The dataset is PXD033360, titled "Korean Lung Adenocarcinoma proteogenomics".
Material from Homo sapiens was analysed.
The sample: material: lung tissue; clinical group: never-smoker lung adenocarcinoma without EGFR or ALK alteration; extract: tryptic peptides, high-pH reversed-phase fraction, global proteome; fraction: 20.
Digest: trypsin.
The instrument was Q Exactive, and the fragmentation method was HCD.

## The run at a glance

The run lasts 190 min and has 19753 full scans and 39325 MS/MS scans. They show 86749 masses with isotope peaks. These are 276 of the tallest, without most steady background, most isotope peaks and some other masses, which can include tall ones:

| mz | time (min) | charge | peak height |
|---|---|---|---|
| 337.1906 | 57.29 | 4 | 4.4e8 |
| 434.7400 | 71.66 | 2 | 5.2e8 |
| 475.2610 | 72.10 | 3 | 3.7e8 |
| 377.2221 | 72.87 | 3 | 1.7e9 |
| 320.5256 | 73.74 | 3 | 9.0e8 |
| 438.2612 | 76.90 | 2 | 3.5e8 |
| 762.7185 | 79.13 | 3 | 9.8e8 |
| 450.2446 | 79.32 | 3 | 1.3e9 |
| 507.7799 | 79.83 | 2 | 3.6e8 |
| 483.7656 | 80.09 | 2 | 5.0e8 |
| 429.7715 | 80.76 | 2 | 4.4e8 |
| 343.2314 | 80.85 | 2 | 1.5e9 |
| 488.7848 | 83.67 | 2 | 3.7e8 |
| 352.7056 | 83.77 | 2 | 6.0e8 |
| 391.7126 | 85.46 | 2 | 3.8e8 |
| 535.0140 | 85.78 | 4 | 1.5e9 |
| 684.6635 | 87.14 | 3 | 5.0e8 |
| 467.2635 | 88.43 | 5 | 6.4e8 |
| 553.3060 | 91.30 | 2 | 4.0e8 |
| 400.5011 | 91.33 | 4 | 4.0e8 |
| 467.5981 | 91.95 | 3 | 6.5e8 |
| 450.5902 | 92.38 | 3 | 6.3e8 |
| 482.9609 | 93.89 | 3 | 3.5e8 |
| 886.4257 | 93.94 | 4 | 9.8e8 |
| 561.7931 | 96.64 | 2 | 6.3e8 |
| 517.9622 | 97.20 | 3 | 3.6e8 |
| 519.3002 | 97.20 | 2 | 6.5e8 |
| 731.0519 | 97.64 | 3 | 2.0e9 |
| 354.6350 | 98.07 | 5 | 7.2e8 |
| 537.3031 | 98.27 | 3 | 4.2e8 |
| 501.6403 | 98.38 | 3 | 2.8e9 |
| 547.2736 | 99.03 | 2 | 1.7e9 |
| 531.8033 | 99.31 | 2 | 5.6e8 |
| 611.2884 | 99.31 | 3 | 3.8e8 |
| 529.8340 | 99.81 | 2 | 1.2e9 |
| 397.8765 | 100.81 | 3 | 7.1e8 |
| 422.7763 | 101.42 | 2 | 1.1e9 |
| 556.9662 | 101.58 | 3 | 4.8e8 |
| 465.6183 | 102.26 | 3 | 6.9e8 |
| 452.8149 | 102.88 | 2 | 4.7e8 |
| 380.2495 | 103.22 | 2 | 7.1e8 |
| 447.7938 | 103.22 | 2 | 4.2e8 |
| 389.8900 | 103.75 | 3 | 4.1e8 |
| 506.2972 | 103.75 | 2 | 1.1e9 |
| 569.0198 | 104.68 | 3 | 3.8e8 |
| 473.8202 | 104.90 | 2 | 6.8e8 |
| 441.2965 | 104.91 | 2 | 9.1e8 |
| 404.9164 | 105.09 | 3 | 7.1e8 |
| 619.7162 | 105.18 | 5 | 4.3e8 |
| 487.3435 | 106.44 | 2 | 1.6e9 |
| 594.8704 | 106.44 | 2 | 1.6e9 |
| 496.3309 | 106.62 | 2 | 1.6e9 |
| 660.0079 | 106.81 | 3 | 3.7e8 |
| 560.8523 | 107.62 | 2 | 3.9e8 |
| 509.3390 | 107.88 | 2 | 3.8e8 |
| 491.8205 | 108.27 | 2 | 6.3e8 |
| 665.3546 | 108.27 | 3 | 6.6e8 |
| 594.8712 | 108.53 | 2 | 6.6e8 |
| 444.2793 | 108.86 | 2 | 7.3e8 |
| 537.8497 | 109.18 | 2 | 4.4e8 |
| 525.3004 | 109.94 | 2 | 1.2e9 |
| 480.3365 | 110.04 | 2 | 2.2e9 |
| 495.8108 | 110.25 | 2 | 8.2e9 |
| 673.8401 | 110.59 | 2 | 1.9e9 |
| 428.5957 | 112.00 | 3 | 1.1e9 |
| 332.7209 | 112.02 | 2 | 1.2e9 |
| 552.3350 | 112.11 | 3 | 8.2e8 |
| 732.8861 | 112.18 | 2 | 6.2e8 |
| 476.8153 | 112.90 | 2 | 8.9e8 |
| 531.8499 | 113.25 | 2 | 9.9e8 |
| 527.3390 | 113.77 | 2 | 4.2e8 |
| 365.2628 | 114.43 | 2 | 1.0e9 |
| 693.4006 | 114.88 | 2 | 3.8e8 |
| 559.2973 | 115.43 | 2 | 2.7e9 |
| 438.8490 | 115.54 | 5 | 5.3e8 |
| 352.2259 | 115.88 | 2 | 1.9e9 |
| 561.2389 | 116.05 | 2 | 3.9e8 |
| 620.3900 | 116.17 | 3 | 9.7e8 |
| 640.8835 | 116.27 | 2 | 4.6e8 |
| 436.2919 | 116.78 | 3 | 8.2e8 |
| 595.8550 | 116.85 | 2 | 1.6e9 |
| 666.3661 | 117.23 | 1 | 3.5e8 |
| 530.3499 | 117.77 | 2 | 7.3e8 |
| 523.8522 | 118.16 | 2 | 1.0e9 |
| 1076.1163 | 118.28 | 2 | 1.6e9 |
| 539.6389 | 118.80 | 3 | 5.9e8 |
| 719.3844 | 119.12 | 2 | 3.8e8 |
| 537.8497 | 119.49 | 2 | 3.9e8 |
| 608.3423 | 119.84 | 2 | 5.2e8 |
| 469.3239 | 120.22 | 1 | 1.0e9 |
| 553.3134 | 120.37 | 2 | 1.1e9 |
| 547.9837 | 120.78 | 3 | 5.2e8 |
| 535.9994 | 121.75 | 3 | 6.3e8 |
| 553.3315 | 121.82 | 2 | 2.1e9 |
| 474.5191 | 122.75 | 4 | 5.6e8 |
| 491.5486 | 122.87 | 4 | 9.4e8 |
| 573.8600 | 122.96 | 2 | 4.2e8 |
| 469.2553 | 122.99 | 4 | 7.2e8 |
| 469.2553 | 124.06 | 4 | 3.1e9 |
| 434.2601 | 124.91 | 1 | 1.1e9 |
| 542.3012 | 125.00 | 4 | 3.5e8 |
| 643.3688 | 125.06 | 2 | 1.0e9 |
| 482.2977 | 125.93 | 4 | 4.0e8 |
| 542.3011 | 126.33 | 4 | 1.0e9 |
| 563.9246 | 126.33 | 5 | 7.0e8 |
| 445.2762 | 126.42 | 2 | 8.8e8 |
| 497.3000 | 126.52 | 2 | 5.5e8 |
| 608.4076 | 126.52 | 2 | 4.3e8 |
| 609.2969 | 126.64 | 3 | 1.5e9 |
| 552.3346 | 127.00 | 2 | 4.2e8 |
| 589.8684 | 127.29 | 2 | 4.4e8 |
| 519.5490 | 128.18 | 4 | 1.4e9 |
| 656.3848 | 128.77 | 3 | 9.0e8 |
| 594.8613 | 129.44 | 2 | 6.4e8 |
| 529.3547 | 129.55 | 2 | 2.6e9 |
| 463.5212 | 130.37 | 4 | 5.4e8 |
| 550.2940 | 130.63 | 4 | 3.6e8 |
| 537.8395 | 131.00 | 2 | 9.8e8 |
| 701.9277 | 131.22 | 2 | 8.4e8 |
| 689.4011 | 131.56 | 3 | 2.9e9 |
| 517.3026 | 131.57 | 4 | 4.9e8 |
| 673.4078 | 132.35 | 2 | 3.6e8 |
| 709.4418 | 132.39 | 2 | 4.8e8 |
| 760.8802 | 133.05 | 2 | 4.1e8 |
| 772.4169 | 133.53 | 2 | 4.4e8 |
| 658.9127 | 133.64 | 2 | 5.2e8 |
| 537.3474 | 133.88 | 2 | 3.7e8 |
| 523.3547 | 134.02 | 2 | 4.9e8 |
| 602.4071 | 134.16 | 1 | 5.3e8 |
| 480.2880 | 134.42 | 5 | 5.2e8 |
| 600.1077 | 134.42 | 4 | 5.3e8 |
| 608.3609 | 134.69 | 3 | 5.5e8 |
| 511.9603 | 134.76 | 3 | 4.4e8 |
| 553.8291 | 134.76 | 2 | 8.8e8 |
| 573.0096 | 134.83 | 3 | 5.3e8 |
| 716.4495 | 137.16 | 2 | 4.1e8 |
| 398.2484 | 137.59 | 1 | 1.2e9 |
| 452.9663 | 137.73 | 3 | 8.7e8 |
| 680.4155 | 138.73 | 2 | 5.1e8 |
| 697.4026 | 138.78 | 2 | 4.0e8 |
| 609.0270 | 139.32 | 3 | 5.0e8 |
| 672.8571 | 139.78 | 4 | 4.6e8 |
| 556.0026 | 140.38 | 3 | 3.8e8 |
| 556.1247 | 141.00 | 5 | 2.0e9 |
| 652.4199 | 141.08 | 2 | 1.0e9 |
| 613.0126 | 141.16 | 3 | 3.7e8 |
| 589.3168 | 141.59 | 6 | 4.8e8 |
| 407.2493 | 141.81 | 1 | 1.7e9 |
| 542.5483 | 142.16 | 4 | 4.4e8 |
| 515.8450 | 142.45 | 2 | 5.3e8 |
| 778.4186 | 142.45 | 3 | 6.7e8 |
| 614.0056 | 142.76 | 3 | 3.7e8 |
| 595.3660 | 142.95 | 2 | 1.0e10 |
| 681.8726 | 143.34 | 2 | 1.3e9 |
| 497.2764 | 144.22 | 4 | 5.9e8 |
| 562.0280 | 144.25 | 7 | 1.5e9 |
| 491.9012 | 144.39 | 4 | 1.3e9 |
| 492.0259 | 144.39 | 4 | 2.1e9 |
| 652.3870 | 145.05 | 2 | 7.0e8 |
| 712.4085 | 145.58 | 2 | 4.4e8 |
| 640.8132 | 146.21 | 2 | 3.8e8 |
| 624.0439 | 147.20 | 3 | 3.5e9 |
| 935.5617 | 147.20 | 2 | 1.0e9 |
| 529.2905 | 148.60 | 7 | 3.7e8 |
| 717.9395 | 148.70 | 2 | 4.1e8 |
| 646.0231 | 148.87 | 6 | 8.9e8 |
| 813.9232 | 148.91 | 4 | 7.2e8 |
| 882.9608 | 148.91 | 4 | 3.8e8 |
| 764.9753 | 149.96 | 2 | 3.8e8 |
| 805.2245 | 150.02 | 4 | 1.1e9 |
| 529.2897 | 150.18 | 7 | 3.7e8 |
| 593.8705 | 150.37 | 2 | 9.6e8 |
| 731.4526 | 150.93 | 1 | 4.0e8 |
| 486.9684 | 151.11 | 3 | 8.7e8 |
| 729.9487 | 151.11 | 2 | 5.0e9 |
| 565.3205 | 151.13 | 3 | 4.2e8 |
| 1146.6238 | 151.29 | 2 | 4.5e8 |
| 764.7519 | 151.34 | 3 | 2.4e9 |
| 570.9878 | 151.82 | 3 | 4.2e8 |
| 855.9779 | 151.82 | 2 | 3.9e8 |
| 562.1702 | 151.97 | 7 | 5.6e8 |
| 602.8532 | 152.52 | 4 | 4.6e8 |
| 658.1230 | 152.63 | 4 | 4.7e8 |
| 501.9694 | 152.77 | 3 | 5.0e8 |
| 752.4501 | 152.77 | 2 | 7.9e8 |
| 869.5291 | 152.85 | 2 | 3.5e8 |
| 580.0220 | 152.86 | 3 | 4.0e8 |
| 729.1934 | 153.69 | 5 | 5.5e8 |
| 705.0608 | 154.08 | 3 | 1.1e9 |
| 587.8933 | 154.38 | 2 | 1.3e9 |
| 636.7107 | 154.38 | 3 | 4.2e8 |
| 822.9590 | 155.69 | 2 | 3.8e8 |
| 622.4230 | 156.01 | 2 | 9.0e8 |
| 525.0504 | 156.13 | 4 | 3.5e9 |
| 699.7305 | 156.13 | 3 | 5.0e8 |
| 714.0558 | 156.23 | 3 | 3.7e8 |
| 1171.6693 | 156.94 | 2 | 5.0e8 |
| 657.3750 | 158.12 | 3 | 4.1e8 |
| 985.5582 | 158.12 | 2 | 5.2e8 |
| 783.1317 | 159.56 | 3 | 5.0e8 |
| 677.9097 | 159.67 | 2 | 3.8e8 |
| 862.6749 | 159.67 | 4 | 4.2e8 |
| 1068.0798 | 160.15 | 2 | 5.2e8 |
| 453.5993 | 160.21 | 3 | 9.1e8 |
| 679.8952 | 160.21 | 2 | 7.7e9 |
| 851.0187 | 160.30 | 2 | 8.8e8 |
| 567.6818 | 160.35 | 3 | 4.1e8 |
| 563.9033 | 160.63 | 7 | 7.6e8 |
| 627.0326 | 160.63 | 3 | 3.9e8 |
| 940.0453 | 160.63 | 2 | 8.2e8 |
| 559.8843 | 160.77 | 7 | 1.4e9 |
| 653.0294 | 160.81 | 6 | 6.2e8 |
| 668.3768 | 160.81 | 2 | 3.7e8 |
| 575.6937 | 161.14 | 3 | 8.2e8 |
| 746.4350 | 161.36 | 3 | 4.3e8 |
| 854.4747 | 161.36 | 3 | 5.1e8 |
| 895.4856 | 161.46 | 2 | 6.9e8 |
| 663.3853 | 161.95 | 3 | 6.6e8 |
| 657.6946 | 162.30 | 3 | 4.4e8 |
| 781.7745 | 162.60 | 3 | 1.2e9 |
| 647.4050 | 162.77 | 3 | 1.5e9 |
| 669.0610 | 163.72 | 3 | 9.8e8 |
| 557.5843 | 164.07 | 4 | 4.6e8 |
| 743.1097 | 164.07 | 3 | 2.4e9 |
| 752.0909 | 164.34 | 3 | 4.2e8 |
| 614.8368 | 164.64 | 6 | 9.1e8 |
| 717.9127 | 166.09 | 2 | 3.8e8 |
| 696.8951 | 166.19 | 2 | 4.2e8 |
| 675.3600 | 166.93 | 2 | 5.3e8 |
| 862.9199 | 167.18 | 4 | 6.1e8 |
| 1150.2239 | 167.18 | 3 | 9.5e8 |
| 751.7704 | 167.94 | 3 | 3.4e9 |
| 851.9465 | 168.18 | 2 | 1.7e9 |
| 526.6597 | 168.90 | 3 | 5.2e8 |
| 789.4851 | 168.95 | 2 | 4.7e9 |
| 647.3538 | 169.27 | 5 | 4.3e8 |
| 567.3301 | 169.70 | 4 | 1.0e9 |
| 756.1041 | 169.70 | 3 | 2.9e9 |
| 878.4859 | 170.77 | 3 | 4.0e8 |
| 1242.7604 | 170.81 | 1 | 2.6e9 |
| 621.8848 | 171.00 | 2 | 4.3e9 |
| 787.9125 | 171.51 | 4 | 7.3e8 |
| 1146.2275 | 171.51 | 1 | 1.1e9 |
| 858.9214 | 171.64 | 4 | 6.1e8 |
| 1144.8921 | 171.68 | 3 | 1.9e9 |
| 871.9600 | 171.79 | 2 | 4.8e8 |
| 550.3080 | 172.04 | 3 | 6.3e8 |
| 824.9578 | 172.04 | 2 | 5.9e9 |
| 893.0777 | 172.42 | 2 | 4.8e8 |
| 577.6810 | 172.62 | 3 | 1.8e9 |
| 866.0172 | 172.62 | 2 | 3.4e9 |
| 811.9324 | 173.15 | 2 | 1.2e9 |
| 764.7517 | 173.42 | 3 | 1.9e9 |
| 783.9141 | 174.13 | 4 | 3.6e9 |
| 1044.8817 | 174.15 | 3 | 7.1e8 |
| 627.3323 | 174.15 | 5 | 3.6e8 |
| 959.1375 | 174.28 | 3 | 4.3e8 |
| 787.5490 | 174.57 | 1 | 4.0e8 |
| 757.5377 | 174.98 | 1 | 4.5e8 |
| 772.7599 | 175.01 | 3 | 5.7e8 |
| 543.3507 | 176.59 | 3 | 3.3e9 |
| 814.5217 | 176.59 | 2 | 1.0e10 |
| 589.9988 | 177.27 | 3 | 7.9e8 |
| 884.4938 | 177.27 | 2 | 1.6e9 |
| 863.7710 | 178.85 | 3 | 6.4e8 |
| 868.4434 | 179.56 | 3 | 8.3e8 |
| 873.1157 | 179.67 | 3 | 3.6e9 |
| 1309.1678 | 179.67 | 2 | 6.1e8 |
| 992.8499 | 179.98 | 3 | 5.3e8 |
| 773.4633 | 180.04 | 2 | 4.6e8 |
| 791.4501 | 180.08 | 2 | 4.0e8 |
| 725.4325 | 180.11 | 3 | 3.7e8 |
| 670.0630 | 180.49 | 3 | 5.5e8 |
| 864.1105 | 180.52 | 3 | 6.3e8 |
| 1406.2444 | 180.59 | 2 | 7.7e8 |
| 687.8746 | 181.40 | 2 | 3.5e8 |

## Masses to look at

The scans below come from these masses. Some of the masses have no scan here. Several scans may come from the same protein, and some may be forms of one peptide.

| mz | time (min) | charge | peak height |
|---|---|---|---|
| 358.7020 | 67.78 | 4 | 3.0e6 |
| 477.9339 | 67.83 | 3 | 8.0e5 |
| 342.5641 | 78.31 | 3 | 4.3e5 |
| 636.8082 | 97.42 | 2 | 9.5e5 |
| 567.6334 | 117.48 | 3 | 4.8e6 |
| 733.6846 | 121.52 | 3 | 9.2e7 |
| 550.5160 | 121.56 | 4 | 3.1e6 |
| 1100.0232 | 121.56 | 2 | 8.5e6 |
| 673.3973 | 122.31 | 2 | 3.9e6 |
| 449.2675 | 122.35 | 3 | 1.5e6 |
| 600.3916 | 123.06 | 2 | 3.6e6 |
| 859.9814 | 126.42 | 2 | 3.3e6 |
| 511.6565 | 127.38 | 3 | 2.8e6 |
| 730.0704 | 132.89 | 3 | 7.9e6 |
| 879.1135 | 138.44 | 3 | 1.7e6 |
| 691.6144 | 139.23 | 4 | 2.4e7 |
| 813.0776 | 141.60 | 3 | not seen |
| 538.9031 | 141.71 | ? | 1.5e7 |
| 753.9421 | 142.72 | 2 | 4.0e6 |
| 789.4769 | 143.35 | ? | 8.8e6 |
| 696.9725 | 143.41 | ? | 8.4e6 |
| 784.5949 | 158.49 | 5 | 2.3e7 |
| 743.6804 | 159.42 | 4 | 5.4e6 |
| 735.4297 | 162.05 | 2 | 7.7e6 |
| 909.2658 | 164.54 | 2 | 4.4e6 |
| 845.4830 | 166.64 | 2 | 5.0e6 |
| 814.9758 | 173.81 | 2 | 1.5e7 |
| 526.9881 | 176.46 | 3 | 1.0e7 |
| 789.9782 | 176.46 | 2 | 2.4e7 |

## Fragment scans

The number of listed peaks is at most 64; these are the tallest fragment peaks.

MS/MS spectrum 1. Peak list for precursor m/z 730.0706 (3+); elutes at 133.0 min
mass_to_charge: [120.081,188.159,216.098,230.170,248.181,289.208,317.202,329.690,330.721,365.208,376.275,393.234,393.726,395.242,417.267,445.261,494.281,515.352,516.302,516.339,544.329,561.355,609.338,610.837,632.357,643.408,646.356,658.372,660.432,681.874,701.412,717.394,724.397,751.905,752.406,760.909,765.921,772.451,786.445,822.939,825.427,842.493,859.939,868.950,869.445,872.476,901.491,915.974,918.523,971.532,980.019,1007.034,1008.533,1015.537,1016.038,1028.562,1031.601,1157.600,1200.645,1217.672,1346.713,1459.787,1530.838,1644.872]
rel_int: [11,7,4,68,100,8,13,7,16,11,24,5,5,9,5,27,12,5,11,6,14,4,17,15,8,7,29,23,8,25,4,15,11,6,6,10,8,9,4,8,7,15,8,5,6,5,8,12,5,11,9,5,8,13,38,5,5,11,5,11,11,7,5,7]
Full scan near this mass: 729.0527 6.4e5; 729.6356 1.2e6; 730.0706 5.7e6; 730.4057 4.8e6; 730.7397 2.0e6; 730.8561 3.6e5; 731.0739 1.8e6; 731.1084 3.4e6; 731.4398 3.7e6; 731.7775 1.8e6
Match: (tmt)-SQVNALEGELEEQRK(tmt)
Confidence: 0.99
Peak assignments: y1 (376.275); y3 (660.432); y3 2+ (330.721); y4 2+ (395.242); y5 (918.523); y6 (1031.601); y6 2+ (516.302); y8 (1217.672); y8 2+ (609.338); y9 (1346.713); y10 (1459.787); y11 (1530.838); y11 2+ (765.921); y12 (1644.872); y12 2+ (822.939); y13 2+ (872.476); b1 (317.202); b2 (445.261); b3 (544.329); b4 (658.372); b6 (842.493); b7 (971.532); b8 (1028.562); b9 (1157.600); y2-NH3 (515.352); y3-NH3 (643.408); y4-NH3 (772.451); y5-NH3 (901.491); y8-NH3 (1200.645); a1 (289.208); a2 (417.267); a3 (516.339); precursor-NH3 3+ (724.397); cleaved tag (230.170)

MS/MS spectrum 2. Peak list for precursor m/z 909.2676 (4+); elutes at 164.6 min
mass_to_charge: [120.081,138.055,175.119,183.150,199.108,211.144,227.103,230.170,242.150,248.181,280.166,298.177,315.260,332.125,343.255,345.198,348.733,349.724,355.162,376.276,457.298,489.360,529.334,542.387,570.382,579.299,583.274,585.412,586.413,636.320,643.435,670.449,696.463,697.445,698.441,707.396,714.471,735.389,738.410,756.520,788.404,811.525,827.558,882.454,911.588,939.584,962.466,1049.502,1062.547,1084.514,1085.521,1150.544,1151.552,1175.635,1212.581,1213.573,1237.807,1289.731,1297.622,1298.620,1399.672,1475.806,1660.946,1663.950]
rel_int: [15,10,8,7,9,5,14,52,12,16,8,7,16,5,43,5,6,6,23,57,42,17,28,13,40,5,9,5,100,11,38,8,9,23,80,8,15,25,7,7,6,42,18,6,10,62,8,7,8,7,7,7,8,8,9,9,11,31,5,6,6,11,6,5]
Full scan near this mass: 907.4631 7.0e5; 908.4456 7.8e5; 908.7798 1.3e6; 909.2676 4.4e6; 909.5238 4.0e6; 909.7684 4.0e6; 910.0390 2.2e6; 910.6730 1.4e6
Match: (tmt)-LNIQLQPEQLDC(cam)GAAHLQHPLSILQPLK(tmt) via the M+1 peak
Confidence: 0.90
Peak assignments: y1 (376.276); y2 (489.360); y3 (586.413); y4 (714.471); y5 (827.558); y9 (1237.807); b1 (343.255); b2 (457.298); b3 (570.382); b4 (698.441); b5 (811.525); b6 (939.584); y4-H2O (696.463); y4-NH3 (697.445); a1 (315.260); a3 (542.387); a4 (670.449); a6 (911.588); internal PL-CO (183.150); internal PE-CO (199.108); internal PL (211.144); internal PE (227.103); internal IQ (242.150); internal PLS-H2O (280.166); internal PLS (298.177); internal QPE (355.162); internal PEQLD (583.274); cleaved tag (230.170)

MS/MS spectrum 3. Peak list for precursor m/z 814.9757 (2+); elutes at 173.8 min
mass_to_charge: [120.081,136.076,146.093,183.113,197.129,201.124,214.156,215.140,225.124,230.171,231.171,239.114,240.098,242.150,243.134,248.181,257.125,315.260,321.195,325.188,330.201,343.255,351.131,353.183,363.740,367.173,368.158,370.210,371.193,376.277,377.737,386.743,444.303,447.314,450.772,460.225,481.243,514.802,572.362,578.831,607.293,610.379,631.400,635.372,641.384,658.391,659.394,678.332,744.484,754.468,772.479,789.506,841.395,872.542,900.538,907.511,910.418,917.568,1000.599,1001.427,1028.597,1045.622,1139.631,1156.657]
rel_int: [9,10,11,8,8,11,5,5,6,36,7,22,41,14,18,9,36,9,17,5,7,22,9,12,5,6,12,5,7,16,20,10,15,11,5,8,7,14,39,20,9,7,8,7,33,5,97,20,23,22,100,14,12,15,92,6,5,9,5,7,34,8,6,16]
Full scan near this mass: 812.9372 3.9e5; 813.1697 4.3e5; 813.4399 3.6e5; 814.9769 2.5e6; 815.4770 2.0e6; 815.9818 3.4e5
Match: (tmt)-ITQSLQQQLEVI
Confidence: 0.99
Peak assignments: y2 (231.171); b1 (343.255); b2 (444.303); b3 (572.362); b4 (659.394); b5 (772.479); b6 (900.538); b7 (1028.597); b8 (1156.657); b4-H2O (641.384); b5-H2O (754.468); b8-NH3 (1139.631); a1 (315.260); a4 (631.400); a5 (744.484); a6 (872.542); a7 (1000.599); internal SL-H2O (183.113); internal SL (201.124); internal LQ-CO (214.156); internal LE-CO (215.140); internal LE-H2O (225.124); internal LQ (242.150); internal LE (243.134); internal QQ (257.125); internal QLE-H2O (353.183); internal LQQ (370.210); internal QLE (371.193); cleaved tag (230.171)

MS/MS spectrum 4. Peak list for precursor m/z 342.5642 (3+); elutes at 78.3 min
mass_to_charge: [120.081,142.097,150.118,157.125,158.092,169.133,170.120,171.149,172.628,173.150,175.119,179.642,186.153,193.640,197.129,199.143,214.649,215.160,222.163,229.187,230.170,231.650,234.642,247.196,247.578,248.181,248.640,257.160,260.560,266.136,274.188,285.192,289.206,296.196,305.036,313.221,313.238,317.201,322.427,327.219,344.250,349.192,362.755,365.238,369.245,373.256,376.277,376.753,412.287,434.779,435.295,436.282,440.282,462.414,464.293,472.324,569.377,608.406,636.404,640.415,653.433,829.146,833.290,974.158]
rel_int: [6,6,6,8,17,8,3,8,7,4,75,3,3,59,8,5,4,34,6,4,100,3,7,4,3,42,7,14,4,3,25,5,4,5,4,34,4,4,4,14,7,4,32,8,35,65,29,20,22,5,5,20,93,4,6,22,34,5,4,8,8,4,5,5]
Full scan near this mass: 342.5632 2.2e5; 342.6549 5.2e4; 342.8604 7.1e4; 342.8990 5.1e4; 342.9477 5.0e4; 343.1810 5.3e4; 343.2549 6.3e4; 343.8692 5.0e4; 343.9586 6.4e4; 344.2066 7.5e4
Match: (tmt)-RAPVVVR
Confidence: 0.99
Peak assignments: y1 (175.119); y2 (274.188); y3 (373.256); y4 (472.324); y5 (569.377); y5 2+ (285.192); y6 (640.415); b1 2+ (193.640); b4 (653.433); b4 2+ (327.219); b5 2+ (376.753); y1-NH3 (158.092); y2-NH3 (257.160); b2-NH3 (440.282); b4-NH3 (636.404); internal PV-CO (169.133); internal VV-CO (171.149); internal PV (197.129); internal VV (199.143); internal PVV (296.196); cleaved tag (230.170)

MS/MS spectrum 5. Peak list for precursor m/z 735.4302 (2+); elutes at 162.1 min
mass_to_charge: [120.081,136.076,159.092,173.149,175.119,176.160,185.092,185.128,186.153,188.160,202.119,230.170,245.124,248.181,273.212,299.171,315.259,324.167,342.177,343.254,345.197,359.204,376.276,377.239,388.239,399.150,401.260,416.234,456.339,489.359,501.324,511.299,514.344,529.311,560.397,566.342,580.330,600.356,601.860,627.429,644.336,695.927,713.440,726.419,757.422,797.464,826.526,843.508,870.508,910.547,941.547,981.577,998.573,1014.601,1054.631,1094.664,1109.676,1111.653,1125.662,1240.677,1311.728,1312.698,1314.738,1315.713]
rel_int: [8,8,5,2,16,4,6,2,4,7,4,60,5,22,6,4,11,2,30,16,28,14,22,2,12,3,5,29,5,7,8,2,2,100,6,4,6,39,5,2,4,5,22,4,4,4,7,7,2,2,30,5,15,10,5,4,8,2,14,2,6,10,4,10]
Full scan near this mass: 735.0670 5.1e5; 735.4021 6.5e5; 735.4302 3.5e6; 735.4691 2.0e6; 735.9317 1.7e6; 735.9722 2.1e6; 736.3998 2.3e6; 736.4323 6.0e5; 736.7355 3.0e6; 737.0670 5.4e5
Match: (tmt)-DAIAILDGIPSR
Confidence: 0.99
Peak assignments: y1 (175.119); y3 (359.204); y6 (644.336); y7 (757.422); y8 (870.508); y10 (1054.631); y11 (1125.662); b1 (345.197); b2 (416.234); b4 (600.356); b5 (713.440); b6 (826.526); b7 (941.547); b8 (998.573); b9 (1111.653); y2-NH3 (245.124); y3-NH3 (342.177); a2 (388.239); a3 (501.324); precursor-H2O 2+ (726.419); internal PS (185.092); internal AI (185.128); cleaved tag (230.170)

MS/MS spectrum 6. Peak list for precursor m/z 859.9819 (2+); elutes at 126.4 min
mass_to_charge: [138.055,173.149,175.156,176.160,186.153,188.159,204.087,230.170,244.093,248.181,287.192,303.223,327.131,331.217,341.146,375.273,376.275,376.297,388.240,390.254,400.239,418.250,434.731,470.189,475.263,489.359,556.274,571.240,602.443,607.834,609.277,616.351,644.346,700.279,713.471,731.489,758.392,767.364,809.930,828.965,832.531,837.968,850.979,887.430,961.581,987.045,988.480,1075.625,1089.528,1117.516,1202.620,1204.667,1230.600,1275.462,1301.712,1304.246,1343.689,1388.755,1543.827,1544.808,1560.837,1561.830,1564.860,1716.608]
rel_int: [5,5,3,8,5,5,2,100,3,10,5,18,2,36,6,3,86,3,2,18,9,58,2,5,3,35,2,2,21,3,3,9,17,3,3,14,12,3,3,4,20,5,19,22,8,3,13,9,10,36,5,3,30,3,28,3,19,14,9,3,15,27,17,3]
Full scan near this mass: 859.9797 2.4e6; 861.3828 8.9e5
Match: (tmt)-TSPENETELIK(tmt)
Confidence: 0.99
Peak assignments: y1 (376.275); y2 (489.359); y3 (602.443); y4 (731.489); y5 (832.531); y6 (961.581); y7 (1075.625); y8 (1204.667); y9 (1301.712); y10 (1388.755); b1 (331.217); b2 (418.250); b4 (644.346); b5 (758.392); b6 (887.430); b7 (988.480); b8 (1117.516); b9 (1230.600); b10 (1343.689); y4-H2O (713.471); b2-H2O (400.239); a1 (303.223); a2 (390.254); a4 (616.351); a8 (1089.528); precursor-H2O 2+ (850.979); internal EN (244.093); internal PEN (341.146); internal PENE (470.189); internal PENET (571.240); internal PENETE (700.279); cleaved tag (230.170)

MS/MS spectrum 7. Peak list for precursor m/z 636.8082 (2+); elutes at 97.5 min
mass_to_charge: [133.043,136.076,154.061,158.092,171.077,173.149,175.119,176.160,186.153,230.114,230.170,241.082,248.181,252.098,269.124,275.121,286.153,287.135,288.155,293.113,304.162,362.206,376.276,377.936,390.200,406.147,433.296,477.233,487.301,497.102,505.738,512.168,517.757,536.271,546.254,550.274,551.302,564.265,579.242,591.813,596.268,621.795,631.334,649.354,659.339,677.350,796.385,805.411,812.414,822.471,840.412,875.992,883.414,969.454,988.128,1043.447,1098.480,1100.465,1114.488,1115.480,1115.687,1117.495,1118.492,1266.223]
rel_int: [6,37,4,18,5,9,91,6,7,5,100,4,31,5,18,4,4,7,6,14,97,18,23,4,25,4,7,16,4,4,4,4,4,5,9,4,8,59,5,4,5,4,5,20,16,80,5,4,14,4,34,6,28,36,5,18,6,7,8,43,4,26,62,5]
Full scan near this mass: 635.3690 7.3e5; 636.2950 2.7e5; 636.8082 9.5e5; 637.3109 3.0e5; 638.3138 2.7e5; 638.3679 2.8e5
Match: (tmt)-C(cam)SSLYEER
Confidence: 0.99
Peak assignments: y1 (175.119); y2 (304.162); y4 (596.268); y6 (796.385); y7 (883.414); b1 (390.200); b2 (477.233); b3 (564.265); b4 (677.350); b5 (840.412); b6 (969.454); y1-NH3 (158.092); y2-H2O (286.153); y2-NH3 (287.135); y4-NH3 (579.242); b3-H2O (546.254); b4-H2O (659.339); a1 (362.206); a3 (536.271); a4 (649.354); a5 (812.414); internal SSL (288.155); internal YE (293.113); imm. C(cam) (133.043); imm. Y (136.076); cleaved tag (230.170)

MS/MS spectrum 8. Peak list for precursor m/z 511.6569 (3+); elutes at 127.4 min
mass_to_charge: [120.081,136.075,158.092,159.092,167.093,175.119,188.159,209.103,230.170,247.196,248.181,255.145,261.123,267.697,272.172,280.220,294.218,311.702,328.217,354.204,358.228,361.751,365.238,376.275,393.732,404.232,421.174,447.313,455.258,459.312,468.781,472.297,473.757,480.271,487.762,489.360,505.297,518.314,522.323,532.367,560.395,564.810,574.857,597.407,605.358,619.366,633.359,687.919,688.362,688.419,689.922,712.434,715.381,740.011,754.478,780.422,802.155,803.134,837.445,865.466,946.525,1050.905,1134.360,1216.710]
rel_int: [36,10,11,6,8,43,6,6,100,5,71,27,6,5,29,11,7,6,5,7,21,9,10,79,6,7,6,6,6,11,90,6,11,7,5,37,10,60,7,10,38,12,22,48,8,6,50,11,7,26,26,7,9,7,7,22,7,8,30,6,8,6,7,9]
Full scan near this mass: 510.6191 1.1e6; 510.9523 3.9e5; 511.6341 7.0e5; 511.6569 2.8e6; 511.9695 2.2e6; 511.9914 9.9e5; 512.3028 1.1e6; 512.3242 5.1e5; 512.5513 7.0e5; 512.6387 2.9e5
Match: (tmt)-K(tmt)YADVIIPR
Confidence: 0.99
Peak assignments: y1 (175.119); y2 (272.172); y5 (597.407); y6 (712.434); b1 2+ (294.218); b4 2+ (468.781); b5 2+ (518.314); b6 2+ (574.857); y1-NH3 (158.092); y2-NH3 (255.145); imm. Y (136.075); cleaved tag (230.170)

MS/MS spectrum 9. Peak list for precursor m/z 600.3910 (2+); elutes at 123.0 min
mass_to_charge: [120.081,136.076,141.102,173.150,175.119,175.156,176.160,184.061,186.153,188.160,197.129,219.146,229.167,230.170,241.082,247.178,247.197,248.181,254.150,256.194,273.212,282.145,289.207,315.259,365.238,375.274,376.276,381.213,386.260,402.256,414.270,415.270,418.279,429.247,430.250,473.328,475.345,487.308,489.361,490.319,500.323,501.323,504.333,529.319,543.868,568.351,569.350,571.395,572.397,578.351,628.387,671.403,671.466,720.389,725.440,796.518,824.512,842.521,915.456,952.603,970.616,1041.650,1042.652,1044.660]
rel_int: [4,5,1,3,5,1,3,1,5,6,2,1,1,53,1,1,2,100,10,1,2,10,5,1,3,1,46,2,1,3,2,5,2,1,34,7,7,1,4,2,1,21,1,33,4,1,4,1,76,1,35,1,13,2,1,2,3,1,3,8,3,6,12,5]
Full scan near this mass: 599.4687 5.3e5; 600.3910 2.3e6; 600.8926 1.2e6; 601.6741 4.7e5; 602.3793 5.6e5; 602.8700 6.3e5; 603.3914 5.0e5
Match: (tmt)-AEVVPVK(tmt)
Confidence: 0.95
Peak assignments: y1 (376.276); y2 (475.345); y3 (572.397); y4 (671.466); b2 (430.250); b3 (529.319); b4 (628.387); b5 (725.440); b6 (824.512); a1 (273.212); a2 (402.256); a3 (501.323); a6 (796.518); internal VP (197.129); cleaved tag (230.170)

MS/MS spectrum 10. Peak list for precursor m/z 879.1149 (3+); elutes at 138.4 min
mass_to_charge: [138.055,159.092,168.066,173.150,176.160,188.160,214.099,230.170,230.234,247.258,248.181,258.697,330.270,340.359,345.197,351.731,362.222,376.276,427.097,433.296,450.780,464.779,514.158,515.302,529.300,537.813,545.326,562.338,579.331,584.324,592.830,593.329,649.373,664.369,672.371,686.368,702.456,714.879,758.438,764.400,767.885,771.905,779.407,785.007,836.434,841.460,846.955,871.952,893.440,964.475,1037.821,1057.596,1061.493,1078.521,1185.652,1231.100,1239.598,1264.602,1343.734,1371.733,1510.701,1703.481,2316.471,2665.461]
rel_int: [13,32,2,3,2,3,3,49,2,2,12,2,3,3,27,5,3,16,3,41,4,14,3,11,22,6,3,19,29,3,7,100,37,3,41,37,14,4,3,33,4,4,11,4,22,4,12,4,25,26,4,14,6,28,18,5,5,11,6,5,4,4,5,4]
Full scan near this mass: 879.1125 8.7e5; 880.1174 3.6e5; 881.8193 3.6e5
Match: (tmt)-DK(tmt)PEEQWWNAEDSEGK(tmt)
Confidence: 0.99
Peak assignments: y1 (376.276); y2 (433.296); y3 (562.338); y4 (649.373); y5 (764.400); y6 (893.440); y7 (964.475); y8 (1078.521); y9 (1264.602); b1 (345.197); b2 (702.456); b2 2+ (351.731); b4 2+ (464.779); b5 (1057.596); b5 2+ (529.300); b6 (1185.652); b6 2+ (593.329); b7 (1371.733); b7 2+ (686.368); b8 2+ (779.407); b9 2+ (836.434); b10 2+ (871.952); y8-NH3 (1061.493); b6-H2O 2+ (584.324); a7 (1343.734); imm. W (159.092); cleaved tag (230.170)

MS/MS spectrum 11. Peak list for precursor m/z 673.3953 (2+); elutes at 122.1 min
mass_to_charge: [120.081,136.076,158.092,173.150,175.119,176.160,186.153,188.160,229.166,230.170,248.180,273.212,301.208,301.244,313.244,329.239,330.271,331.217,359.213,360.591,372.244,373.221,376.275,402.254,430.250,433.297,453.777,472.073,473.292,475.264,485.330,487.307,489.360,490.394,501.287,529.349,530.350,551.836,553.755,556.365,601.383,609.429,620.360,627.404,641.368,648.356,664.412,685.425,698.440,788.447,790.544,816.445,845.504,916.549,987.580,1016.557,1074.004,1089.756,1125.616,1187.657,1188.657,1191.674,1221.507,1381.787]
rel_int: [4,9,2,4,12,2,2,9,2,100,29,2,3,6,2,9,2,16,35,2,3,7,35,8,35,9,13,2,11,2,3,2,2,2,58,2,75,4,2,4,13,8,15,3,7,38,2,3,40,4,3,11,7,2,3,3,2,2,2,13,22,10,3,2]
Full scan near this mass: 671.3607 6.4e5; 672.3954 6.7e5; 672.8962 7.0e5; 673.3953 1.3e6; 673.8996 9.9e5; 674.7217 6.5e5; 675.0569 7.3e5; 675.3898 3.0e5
Match: (tmt)-EAAFPAPGK(tmt)
Confidence: 0.99
Peak assignments: y1 (376.275); y2 (433.297); y3 (530.350); y4 (601.383); y5 (698.440); y6 (845.504); y7 (916.549); y8 (987.580); b1 (359.213); b2 (430.250); b3 (501.287); b4 (648.356); b6 (816.445); a1 (331.217); a2 (402.254); a3 (473.292); a4 (620.360); a6 (788.447); imm. F (120.081); cleaved tag (230.170)

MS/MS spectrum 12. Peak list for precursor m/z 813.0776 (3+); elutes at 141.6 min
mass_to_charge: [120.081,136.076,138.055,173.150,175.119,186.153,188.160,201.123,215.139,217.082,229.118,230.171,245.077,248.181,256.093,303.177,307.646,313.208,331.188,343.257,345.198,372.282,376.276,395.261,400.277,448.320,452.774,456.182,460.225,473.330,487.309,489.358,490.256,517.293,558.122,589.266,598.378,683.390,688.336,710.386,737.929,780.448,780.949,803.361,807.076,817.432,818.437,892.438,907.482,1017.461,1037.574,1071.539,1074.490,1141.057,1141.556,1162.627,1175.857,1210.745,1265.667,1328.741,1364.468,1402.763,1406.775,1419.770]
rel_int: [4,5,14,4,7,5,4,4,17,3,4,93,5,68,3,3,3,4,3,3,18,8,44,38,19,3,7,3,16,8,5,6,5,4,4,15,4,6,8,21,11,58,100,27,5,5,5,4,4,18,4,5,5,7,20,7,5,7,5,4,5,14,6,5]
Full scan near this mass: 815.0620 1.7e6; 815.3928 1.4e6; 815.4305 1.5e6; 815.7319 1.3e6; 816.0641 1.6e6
Match: unidentified

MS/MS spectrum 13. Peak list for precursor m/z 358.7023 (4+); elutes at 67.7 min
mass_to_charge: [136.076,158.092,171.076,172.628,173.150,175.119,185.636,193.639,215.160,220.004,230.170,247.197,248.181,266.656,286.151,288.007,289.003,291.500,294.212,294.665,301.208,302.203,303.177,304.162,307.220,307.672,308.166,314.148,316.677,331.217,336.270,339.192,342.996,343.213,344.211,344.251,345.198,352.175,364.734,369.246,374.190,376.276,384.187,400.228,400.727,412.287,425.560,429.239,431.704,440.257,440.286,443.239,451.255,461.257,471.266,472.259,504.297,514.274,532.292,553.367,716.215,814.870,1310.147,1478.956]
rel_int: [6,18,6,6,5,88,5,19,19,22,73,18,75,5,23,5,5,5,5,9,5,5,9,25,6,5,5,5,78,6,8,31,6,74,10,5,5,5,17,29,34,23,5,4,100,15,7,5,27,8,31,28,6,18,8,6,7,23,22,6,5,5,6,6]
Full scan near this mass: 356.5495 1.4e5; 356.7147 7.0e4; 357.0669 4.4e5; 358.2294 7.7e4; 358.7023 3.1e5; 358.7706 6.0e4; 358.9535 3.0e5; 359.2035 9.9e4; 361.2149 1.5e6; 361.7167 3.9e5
Match: (tmt)-RALDDTARER
Confidence: 0.99
Peak assignments: y1 (175.119); y2 (304.162); y5 2+ (316.677); y6 2+ (374.190); y7 2+ (431.704); b1 2+ (193.639); b4 2+ (343.213); b5 2+ (400.727); b6 2+ (451.255); y1-NH3 (158.092); y2-H2O (286.151); y3-NH3 (443.239); y4-NH3 (514.274); y5-H2O 2+ (307.672); y5-NH3 2+ (308.166); b2-NH3 (440.286); b3-NH3 (553.367); cleaved tag (230.170)

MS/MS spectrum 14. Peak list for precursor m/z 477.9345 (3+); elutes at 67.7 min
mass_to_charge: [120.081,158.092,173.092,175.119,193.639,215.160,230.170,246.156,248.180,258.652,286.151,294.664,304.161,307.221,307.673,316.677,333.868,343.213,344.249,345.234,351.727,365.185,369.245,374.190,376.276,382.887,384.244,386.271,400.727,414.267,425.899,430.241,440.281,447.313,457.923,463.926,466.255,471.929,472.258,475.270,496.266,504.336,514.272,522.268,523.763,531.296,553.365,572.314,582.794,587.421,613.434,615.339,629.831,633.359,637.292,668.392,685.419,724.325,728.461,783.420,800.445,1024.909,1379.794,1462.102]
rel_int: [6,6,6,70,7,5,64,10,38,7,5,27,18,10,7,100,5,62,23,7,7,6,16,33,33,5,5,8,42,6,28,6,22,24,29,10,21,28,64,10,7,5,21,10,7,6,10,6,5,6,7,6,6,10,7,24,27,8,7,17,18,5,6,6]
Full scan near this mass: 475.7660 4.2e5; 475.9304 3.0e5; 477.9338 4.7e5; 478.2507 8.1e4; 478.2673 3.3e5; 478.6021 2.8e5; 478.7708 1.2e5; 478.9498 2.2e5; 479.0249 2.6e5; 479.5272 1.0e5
Same neutral mass as scan 13, in a different charge state and at about the same time. Recurring here: scan 13's b1 2+, b4 2+, b5 2+, y1, y2, y5 2+ and y6 2+.
Match: (tmt)-RALDDTARER
Confidence: 0.99
Peak assignments: y1 (175.119); y2 (304.161); y4 (531.296); y5 2+ (316.677); y6 2+ (374.190); y9 2+ (523.763); b1 (386.271); b1 2+ (193.639); b4 (685.419); b4 2+ (343.213); b5 (800.445); b5 2+ (400.727); y1-NH3 (158.092); y2-H2O (286.151); y4-NH3 (514.272); y5-H2O 2+ (307.673); y6-H2O 2+ (365.185); b2-NH3 (440.281); b3-NH3 (553.365); b4-NH3 (668.392); b5-NH3 (783.420); precursor-H2O 3+ (471.929); precursor-NH3 3+ (472.258); internal TA (173.092); cleaved tag (230.170)

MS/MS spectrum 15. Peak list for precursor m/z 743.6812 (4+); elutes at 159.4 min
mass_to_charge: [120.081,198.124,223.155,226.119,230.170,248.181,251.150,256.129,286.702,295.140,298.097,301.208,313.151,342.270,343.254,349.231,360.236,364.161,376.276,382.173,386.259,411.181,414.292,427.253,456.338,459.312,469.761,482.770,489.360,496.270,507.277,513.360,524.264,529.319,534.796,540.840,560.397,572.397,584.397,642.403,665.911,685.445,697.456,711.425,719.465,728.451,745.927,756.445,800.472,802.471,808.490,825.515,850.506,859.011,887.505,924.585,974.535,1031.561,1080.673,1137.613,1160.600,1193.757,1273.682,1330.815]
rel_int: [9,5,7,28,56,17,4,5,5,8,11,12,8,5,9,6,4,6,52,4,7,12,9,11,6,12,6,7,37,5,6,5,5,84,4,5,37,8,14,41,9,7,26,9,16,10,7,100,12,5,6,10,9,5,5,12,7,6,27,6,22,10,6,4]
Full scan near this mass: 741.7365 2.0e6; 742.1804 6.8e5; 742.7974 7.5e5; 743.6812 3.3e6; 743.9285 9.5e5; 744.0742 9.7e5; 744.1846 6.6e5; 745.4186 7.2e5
Match: (tmt)-ALDINPQSSVLLC(cam)HIGVVQHALK(tmt) via the M+1 peak
Confidence: 0.99
Peak assignments: y1 (376.276); y2 (489.360); y3 (560.397); y4 (697.456); y4 2+ (349.231); y5 (825.515); y6 (924.585); y8 (1080.673); y8 2+ (540.840); y9 (1193.757); y10 (1330.815); y10 2+ (665.911); y11 2+ (745.927); y12 2+ (802.471); y13 2+ (859.011); b1 (301.208); b2 (414.292); b3 (529.319); b4 (642.403); b5 (756.445); b16 2+ (974.535); y5-NH3 (808.490); a5 (728.451); internal PQ-CO (198.124); internal HI-CO (223.155); internal PQ (226.119); internal HI (251.150); internal PQS-H2O (295.140); internal C(cam)H (298.097); internal PQS (313.151); internal LC(cam)H (411.181); internal LLC(cam)H (524.264); cleaved tag (230.170)

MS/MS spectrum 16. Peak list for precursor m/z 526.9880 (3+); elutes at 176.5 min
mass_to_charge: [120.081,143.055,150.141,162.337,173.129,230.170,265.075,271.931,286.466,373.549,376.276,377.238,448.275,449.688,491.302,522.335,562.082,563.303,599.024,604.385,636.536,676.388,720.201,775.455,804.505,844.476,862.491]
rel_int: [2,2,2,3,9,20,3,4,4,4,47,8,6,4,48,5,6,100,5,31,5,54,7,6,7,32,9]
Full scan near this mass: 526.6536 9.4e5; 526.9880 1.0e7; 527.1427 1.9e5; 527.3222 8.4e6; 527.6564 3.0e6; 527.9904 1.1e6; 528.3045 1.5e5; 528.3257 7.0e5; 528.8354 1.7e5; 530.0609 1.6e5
Match: (tmt)-FADIVSILDK(tmt)
Confidence: 0.99
Peak assignments: y1 (376.276); y2 (491.302); y3 (604.385); y5 (804.505); b1 (377.238); b2 (448.275); b3 (563.303); b4 (676.388); b5 (775.455); b6 (862.491); b6-H2O (844.476); imm. F (120.081); cleaved tag (230.170)

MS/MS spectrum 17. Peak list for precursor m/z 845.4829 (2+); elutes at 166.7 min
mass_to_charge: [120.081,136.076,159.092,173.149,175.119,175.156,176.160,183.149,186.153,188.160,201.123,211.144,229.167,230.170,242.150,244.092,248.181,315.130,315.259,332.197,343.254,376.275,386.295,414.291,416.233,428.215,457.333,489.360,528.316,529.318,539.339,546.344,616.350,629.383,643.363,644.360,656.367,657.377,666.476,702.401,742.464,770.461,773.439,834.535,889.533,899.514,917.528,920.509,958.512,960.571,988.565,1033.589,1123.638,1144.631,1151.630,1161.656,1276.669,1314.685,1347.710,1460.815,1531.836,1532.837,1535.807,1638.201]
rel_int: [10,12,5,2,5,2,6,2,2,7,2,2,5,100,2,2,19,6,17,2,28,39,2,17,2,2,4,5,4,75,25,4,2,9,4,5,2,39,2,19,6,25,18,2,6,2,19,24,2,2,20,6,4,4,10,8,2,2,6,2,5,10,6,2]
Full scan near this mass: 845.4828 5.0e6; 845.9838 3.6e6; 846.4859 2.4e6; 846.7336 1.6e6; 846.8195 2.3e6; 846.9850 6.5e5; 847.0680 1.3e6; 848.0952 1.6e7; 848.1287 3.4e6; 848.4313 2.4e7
Match: (tmt)-LADQIFAYYK(tmt)
Confidence: 0.99
Peak assignments: y1 (376.275); y2 (539.339); y3 (702.401); y4 (773.439); y5 (920.509); y6 (1033.589); y7 (1161.656); y8 (1276.669); y9 (1347.710); b1 (343.254); b2 (414.291); b3 (529.318); b4 (657.377); b5 (770.461); b6 (917.528); b7 (988.565); b8 (1151.630); b9 (1314.685); y7-NH3 (1144.631); b6-H2O (899.514); a1 (315.259); a2 (386.295); a4 (629.383); a5 (742.464); a6 (889.533); a7 (960.571); a8 (1123.638); internal QI (242.150); internal DQ (244.092); internal ADQ (315.130); internal IFA (332.197); internal ADQI (428.215); imm. F (120.081); imm. Y (136.076); cleaved tag (230.170)

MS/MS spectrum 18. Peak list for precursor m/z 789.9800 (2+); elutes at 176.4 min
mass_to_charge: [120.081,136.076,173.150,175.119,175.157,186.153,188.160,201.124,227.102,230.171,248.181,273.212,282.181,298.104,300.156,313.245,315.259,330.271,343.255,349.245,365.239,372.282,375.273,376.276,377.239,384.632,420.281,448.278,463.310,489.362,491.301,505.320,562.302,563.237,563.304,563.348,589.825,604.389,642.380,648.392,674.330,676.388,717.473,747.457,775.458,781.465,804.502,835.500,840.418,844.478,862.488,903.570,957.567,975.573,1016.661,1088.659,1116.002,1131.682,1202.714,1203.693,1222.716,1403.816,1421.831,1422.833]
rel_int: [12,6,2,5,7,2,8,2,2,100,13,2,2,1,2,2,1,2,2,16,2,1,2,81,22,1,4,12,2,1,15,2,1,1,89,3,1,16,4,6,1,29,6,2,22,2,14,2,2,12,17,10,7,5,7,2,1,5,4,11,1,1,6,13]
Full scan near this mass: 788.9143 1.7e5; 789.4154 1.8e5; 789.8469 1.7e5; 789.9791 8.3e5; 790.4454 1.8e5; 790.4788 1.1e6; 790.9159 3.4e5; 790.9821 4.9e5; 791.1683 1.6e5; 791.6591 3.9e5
Same neutral mass as scan 16, at another charge and at about the same time. The peaks in common include scan 16's b3, b4, b5, b6, y1, y2, y3 and y5.
Match: (tmt)-FADIVSILDK(tmt)
Confidence: 0.99
Peak assignments: y1 (376.276); y2 (491.301); y3 (604.389); y4 (717.473); y5 (804.502); y6 (903.570); y7 (1016.661); y8 (1131.682); y9 (1202.714); b1 (377.239); b2 (448.278); b3 (563.304); b4 (676.388); b5 (775.458); b6 (862.488); b7 (975.573); b8 (1088.659); b9 (1203.693); b6-H2O (844.478); b7-H2O (957.567); a1 (349.245); a2 (420.281); a4 (648.392); a5 (747.457); precursor-NH3 2+ (781.465); internal SI (201.124); internal ADI (300.156); imm. F (120.081); cleaved tag (230.171)

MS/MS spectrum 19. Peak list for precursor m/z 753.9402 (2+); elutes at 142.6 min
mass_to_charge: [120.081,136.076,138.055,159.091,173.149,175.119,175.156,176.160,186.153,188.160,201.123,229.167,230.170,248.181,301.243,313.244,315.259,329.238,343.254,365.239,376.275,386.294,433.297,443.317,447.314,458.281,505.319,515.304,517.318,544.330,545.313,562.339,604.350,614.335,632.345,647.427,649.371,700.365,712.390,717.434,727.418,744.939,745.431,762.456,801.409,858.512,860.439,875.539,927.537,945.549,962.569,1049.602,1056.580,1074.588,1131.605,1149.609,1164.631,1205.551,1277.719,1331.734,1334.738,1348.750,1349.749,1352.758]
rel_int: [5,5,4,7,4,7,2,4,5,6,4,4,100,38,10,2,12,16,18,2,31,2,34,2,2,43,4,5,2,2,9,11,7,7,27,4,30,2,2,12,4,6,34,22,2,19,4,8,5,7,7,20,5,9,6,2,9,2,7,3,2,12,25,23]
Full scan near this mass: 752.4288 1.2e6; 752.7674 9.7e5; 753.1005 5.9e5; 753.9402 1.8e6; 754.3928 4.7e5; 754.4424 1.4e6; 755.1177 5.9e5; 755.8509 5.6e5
Match: (tmt)-LDSSIISEGK(tmt)
Confidence: 0.99
Peak assignments: y1 (376.275); y2 (433.297); y3 (562.339); y4 (649.371); y5 (762.456); y6 (875.539); y7 (962.569); y8 (1049.602); y9 (1164.631); b1 (343.254); b2 (458.281); b3 (545.313); b4 (632.345); b5 (745.431); b6 (858.512); b7 (945.549); b8 (1074.588); b9 (1131.605); y3-H2O (544.330); b4-H2O (614.335); b5-H2O (727.418); b7-H2O (927.537); b8-H2O (1056.580); a1 (315.259); a3 (517.318); a4 (604.350); a5 (717.434); precursor-H2O 2+ (744.939); internal SI (201.123); cleaved tag (230.170)

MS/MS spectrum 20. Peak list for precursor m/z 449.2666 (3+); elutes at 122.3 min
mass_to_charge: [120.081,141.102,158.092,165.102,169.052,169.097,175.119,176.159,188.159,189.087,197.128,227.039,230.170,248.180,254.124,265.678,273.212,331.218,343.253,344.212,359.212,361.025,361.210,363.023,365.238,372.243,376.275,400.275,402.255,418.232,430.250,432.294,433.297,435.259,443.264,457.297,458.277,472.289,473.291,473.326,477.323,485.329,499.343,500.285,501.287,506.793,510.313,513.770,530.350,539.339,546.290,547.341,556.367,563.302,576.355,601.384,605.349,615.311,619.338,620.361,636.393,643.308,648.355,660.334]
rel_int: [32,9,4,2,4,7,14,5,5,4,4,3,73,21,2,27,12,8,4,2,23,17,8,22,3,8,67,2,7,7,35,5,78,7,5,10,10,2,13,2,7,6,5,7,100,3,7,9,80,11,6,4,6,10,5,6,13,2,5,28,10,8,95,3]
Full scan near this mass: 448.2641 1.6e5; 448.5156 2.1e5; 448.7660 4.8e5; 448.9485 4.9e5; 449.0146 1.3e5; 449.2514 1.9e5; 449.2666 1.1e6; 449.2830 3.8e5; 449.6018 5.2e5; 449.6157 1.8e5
Same neutral mass as scan 11, in a different charge state and at about the same time. Shared peaks include that scan's b1, b2, b3, b4, y1, y2, y3 and y4.
Match: (tmt)-EAAFPAPGK(tmt)
Confidence: 0.99
Peak assignments: y1 (376.275); y2 (433.297); y3 (530.350); y3 2+ (265.678); y4 (601.384); b1 (359.212); b2 (430.250); b3 (501.287); b4 (648.355); a1 (331.218); a2 (402.255); a3 (473.291); a4 (620.361); precursor-H2O 3+ (443.264); internal PA-CO (141.102); internal PA (169.097); imm. F (120.081); cleaved tag (230.170)

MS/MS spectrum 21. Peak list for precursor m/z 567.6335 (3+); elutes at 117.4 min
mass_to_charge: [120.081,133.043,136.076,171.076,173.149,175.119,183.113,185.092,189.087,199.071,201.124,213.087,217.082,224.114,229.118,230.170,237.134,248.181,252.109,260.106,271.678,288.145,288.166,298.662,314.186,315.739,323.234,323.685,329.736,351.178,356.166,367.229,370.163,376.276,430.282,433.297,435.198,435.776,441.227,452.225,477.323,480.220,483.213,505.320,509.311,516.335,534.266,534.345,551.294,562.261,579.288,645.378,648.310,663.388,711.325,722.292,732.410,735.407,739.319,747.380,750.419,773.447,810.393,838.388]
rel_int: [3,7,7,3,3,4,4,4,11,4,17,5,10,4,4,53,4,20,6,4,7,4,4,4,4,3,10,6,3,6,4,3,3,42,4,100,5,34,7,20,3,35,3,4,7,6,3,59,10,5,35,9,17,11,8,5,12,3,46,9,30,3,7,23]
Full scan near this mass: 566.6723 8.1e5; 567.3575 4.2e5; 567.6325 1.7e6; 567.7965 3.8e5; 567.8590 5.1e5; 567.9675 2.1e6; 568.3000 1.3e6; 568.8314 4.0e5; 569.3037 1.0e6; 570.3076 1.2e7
Match: DLNHVC(cam)VISETGK(tmt)
Confidence: 0.99
Peak assignments: y1 (376.276); y2 (433.297); y3 (534.345); y4 (663.388); y5 (750.419); b2 (229.118); b4 (480.220); b5 (579.288); b6 (739.319); b6 2+ (370.163); b7 (838.388); y3-H2O (516.335); y4-H2O (645.378); y4-NH3 2+ (323.685); y5-H2O (732.410); b5-NH3 (562.261); b6-NH3 (722.292); a2 (201.124); a4 (452.225); a5 (551.294); a6 (711.325); a7 (810.393); internal SE-CO (189.087); internal SE-H2O (199.071); internal SE (217.082); internal NH-CO (224.114); internal HV (237.134); internal NH (252.109); internal VC(cam) (260.106); internal NHV (351.178); imm. C(cam) (133.043); cleaved tag (230.170)

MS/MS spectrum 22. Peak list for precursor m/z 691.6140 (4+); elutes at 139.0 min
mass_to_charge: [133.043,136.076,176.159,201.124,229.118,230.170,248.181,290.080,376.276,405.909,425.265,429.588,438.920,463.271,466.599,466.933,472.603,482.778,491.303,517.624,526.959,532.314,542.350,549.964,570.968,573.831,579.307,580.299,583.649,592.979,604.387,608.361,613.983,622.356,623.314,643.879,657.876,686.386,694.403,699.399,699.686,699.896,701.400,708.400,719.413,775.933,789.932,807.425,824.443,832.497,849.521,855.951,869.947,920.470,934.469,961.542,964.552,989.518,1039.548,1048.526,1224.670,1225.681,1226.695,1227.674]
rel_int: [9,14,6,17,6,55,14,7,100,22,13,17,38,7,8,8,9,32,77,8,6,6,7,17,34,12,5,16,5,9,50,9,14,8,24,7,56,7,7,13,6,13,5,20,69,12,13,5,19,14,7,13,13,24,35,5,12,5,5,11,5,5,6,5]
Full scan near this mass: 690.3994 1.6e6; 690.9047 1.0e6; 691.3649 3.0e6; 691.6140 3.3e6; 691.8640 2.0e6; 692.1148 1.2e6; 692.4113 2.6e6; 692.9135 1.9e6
Match: (tmt)-FK(tmt)DDVM(ox)PATYC(cam)EIDLDK(tmt)
Confidence: 0.90
Peak assignments: y1 (376.276); y2 (491.303); y3 (604.387); y4 (719.413); y5 (832.497); y6 (961.542); b3 (849.521); b3 2+ (425.265); b4 (964.552); b4 2+ (482.778); b5 2+ (532.314); y4-H2O (701.400); imm. C(cam) (133.043); imm. Y (136.076); cleaved tag (230.170)

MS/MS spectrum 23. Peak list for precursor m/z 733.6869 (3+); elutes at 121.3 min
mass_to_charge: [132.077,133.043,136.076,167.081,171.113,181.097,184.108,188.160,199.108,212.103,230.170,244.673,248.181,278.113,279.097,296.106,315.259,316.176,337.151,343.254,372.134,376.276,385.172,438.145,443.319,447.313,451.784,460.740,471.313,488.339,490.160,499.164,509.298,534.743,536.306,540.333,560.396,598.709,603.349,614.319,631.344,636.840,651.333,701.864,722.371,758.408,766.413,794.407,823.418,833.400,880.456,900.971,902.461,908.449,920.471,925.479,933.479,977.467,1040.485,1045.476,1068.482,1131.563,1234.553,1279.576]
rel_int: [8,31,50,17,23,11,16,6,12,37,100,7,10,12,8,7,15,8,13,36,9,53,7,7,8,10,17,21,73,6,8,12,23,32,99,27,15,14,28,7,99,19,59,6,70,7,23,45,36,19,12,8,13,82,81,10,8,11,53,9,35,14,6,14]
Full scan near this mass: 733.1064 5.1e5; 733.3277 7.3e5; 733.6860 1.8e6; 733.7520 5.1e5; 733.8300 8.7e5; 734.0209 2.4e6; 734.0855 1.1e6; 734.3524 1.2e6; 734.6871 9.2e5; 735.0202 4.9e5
Match: (tmt)-LQC(cam)YNC(cam)PNPTADC(cam)K(tmt)
Confidence: 0.99
Peak assignments: y1 (376.276); y2 (536.306); y3 (651.333); y4 (722.371); y5 (823.418); y6 (920.471); y6 2+ (460.740); y8 (1131.563); b1 (343.254); b2 (471.313); b3 (631.344); b4 (794.407); b5 (908.449); b6 (1068.482); b8 (1279.576); y6-H2O (902.461); b3-NH3 (614.319); a1 (315.259); a2 (443.319); a3 (603.349); a4 (766.413); a5 (880.456); a6 (1040.485); internal PT-CO (171.113); internal PT-H2O (181.097); internal PN-CO (184.108); internal PT (199.108); internal PN (212.103); internal YN (278.113); internal NC(cam)P (372.134); internal PTAD (385.172); internal C(cam)YN (438.145); imm. C(cam) (133.043); imm. Y (136.076); cleaved tag (230.170)

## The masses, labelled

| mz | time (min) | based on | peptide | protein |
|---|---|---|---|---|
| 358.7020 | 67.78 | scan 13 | (tmt)-RALDDTARER | LMNB1 |
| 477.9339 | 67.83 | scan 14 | (tmt)-RALDDTARER | LMNB1 |
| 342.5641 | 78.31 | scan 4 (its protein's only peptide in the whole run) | (tmt)-RAPVVVR | WHR1 (rests on one peptide) |
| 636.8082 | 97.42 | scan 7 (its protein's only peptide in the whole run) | (tmt)-C(cam)SSLYEER | PLXND1 (rests on one peptide) |
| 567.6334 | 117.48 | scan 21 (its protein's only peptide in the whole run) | DLNHVC(cam)VISETGK(tmt) | HPRT1 (rests on one peptide) |
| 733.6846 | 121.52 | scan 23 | (tmt)-LQC(cam)YNC(cam)PNPTADC(cam)K(tmt) | CD59 |
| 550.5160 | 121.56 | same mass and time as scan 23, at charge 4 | (tmt)-LQC(cam)YNC(cam)PNPTADC(cam)K(tmt) | CD59 |
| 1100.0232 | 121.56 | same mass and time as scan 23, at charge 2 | (tmt)-LQC(cam)YNC(cam)PNPTADC(cam)K(tmt) | CD59 |
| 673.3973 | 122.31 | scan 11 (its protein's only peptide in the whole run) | (tmt)-EAAFPAPGK(tmt) | DENND2D (rests on one peptide) |
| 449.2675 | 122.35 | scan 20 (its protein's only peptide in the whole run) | (tmt)-EAAFPAPGK(tmt) | DENND2D (rests on one peptide) |
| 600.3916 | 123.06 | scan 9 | (tmt)-AEVVPVK(tmt) | TTN |
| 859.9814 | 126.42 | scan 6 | (tmt)-TSPENETELIK(tmt) | ATP11B |
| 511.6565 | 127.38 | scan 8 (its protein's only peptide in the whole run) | (tmt)-K(tmt)YADVIIPR | UCK1 (or a close relative) (rests on one peptide) |
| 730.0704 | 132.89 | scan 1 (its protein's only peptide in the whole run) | (tmt)-SQVNALEGELEEQRK(tmt) | HIP1R (rests on one peptide) |
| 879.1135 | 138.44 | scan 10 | (tmt)-DK(tmt)PEEQWWNAEDSEGK(tmt) | CRK |
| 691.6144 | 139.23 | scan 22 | (tmt)-FK(tmt)DDVM(ox)PATYC(cam)EIDLDK(tmt) | TM9SF3 |
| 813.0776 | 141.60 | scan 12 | unknown | - |
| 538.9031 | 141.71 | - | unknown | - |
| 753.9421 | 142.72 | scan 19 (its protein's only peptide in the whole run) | (tmt)-LDSSIISEGK(tmt) | CDC27 (rests on one peptide) |
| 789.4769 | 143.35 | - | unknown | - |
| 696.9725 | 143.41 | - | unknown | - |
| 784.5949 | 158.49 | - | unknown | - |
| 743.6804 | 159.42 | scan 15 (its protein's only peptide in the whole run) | (tmt)-ALDINPQSSVLLC(cam)HIGVVQHALK(tmt) via the M+1 peak | CDC27 (rests on one peptide) |
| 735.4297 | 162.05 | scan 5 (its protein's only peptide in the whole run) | (tmt)-DAIAILDGIPSR | ANAPC7 (rests on one peptide) |
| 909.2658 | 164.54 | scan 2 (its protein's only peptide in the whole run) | (tmt)-LNIQLQPEQLDC(cam)GAAHLQHPLSILQPLK(tmt) via the M+1 peak | PLXND1 (rests on one peptide) |
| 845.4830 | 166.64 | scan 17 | (tmt)-LADQIFAYYK(tmt) | CYFIP1 (or a close relative) |
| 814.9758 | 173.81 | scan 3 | (tmt)-ITQSLQQQLEVI | CYFIP1 |
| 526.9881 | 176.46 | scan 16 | (tmt)-FADIVSILDK(tmt) | EPHA2 |
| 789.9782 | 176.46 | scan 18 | (tmt)-FADIVSILDK(tmt) | EPHA2 |

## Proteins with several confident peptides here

- Scans 2 and 7: 2 peptides of Plexin-D1 (PLXND1, Q9Y4D7). These scans cover residues 434-461 and 1363-1370 of its 1925 residues.
- Scans 3 and 17: 2 peptides of Cytoplasmic FMR1-interacting protein 1 (CYFIP1, Q7L576). These scans cover residues 220-231 and 706-715 of its 1253 residues. 1 of the peptides could also come from a close relative.
- Scans 15 and 19: 2 peptides of Cell division cycle protein 27 homolog (CDC27, P30260). These scans cover residues 432-441 and 661-683 of its 824 residues.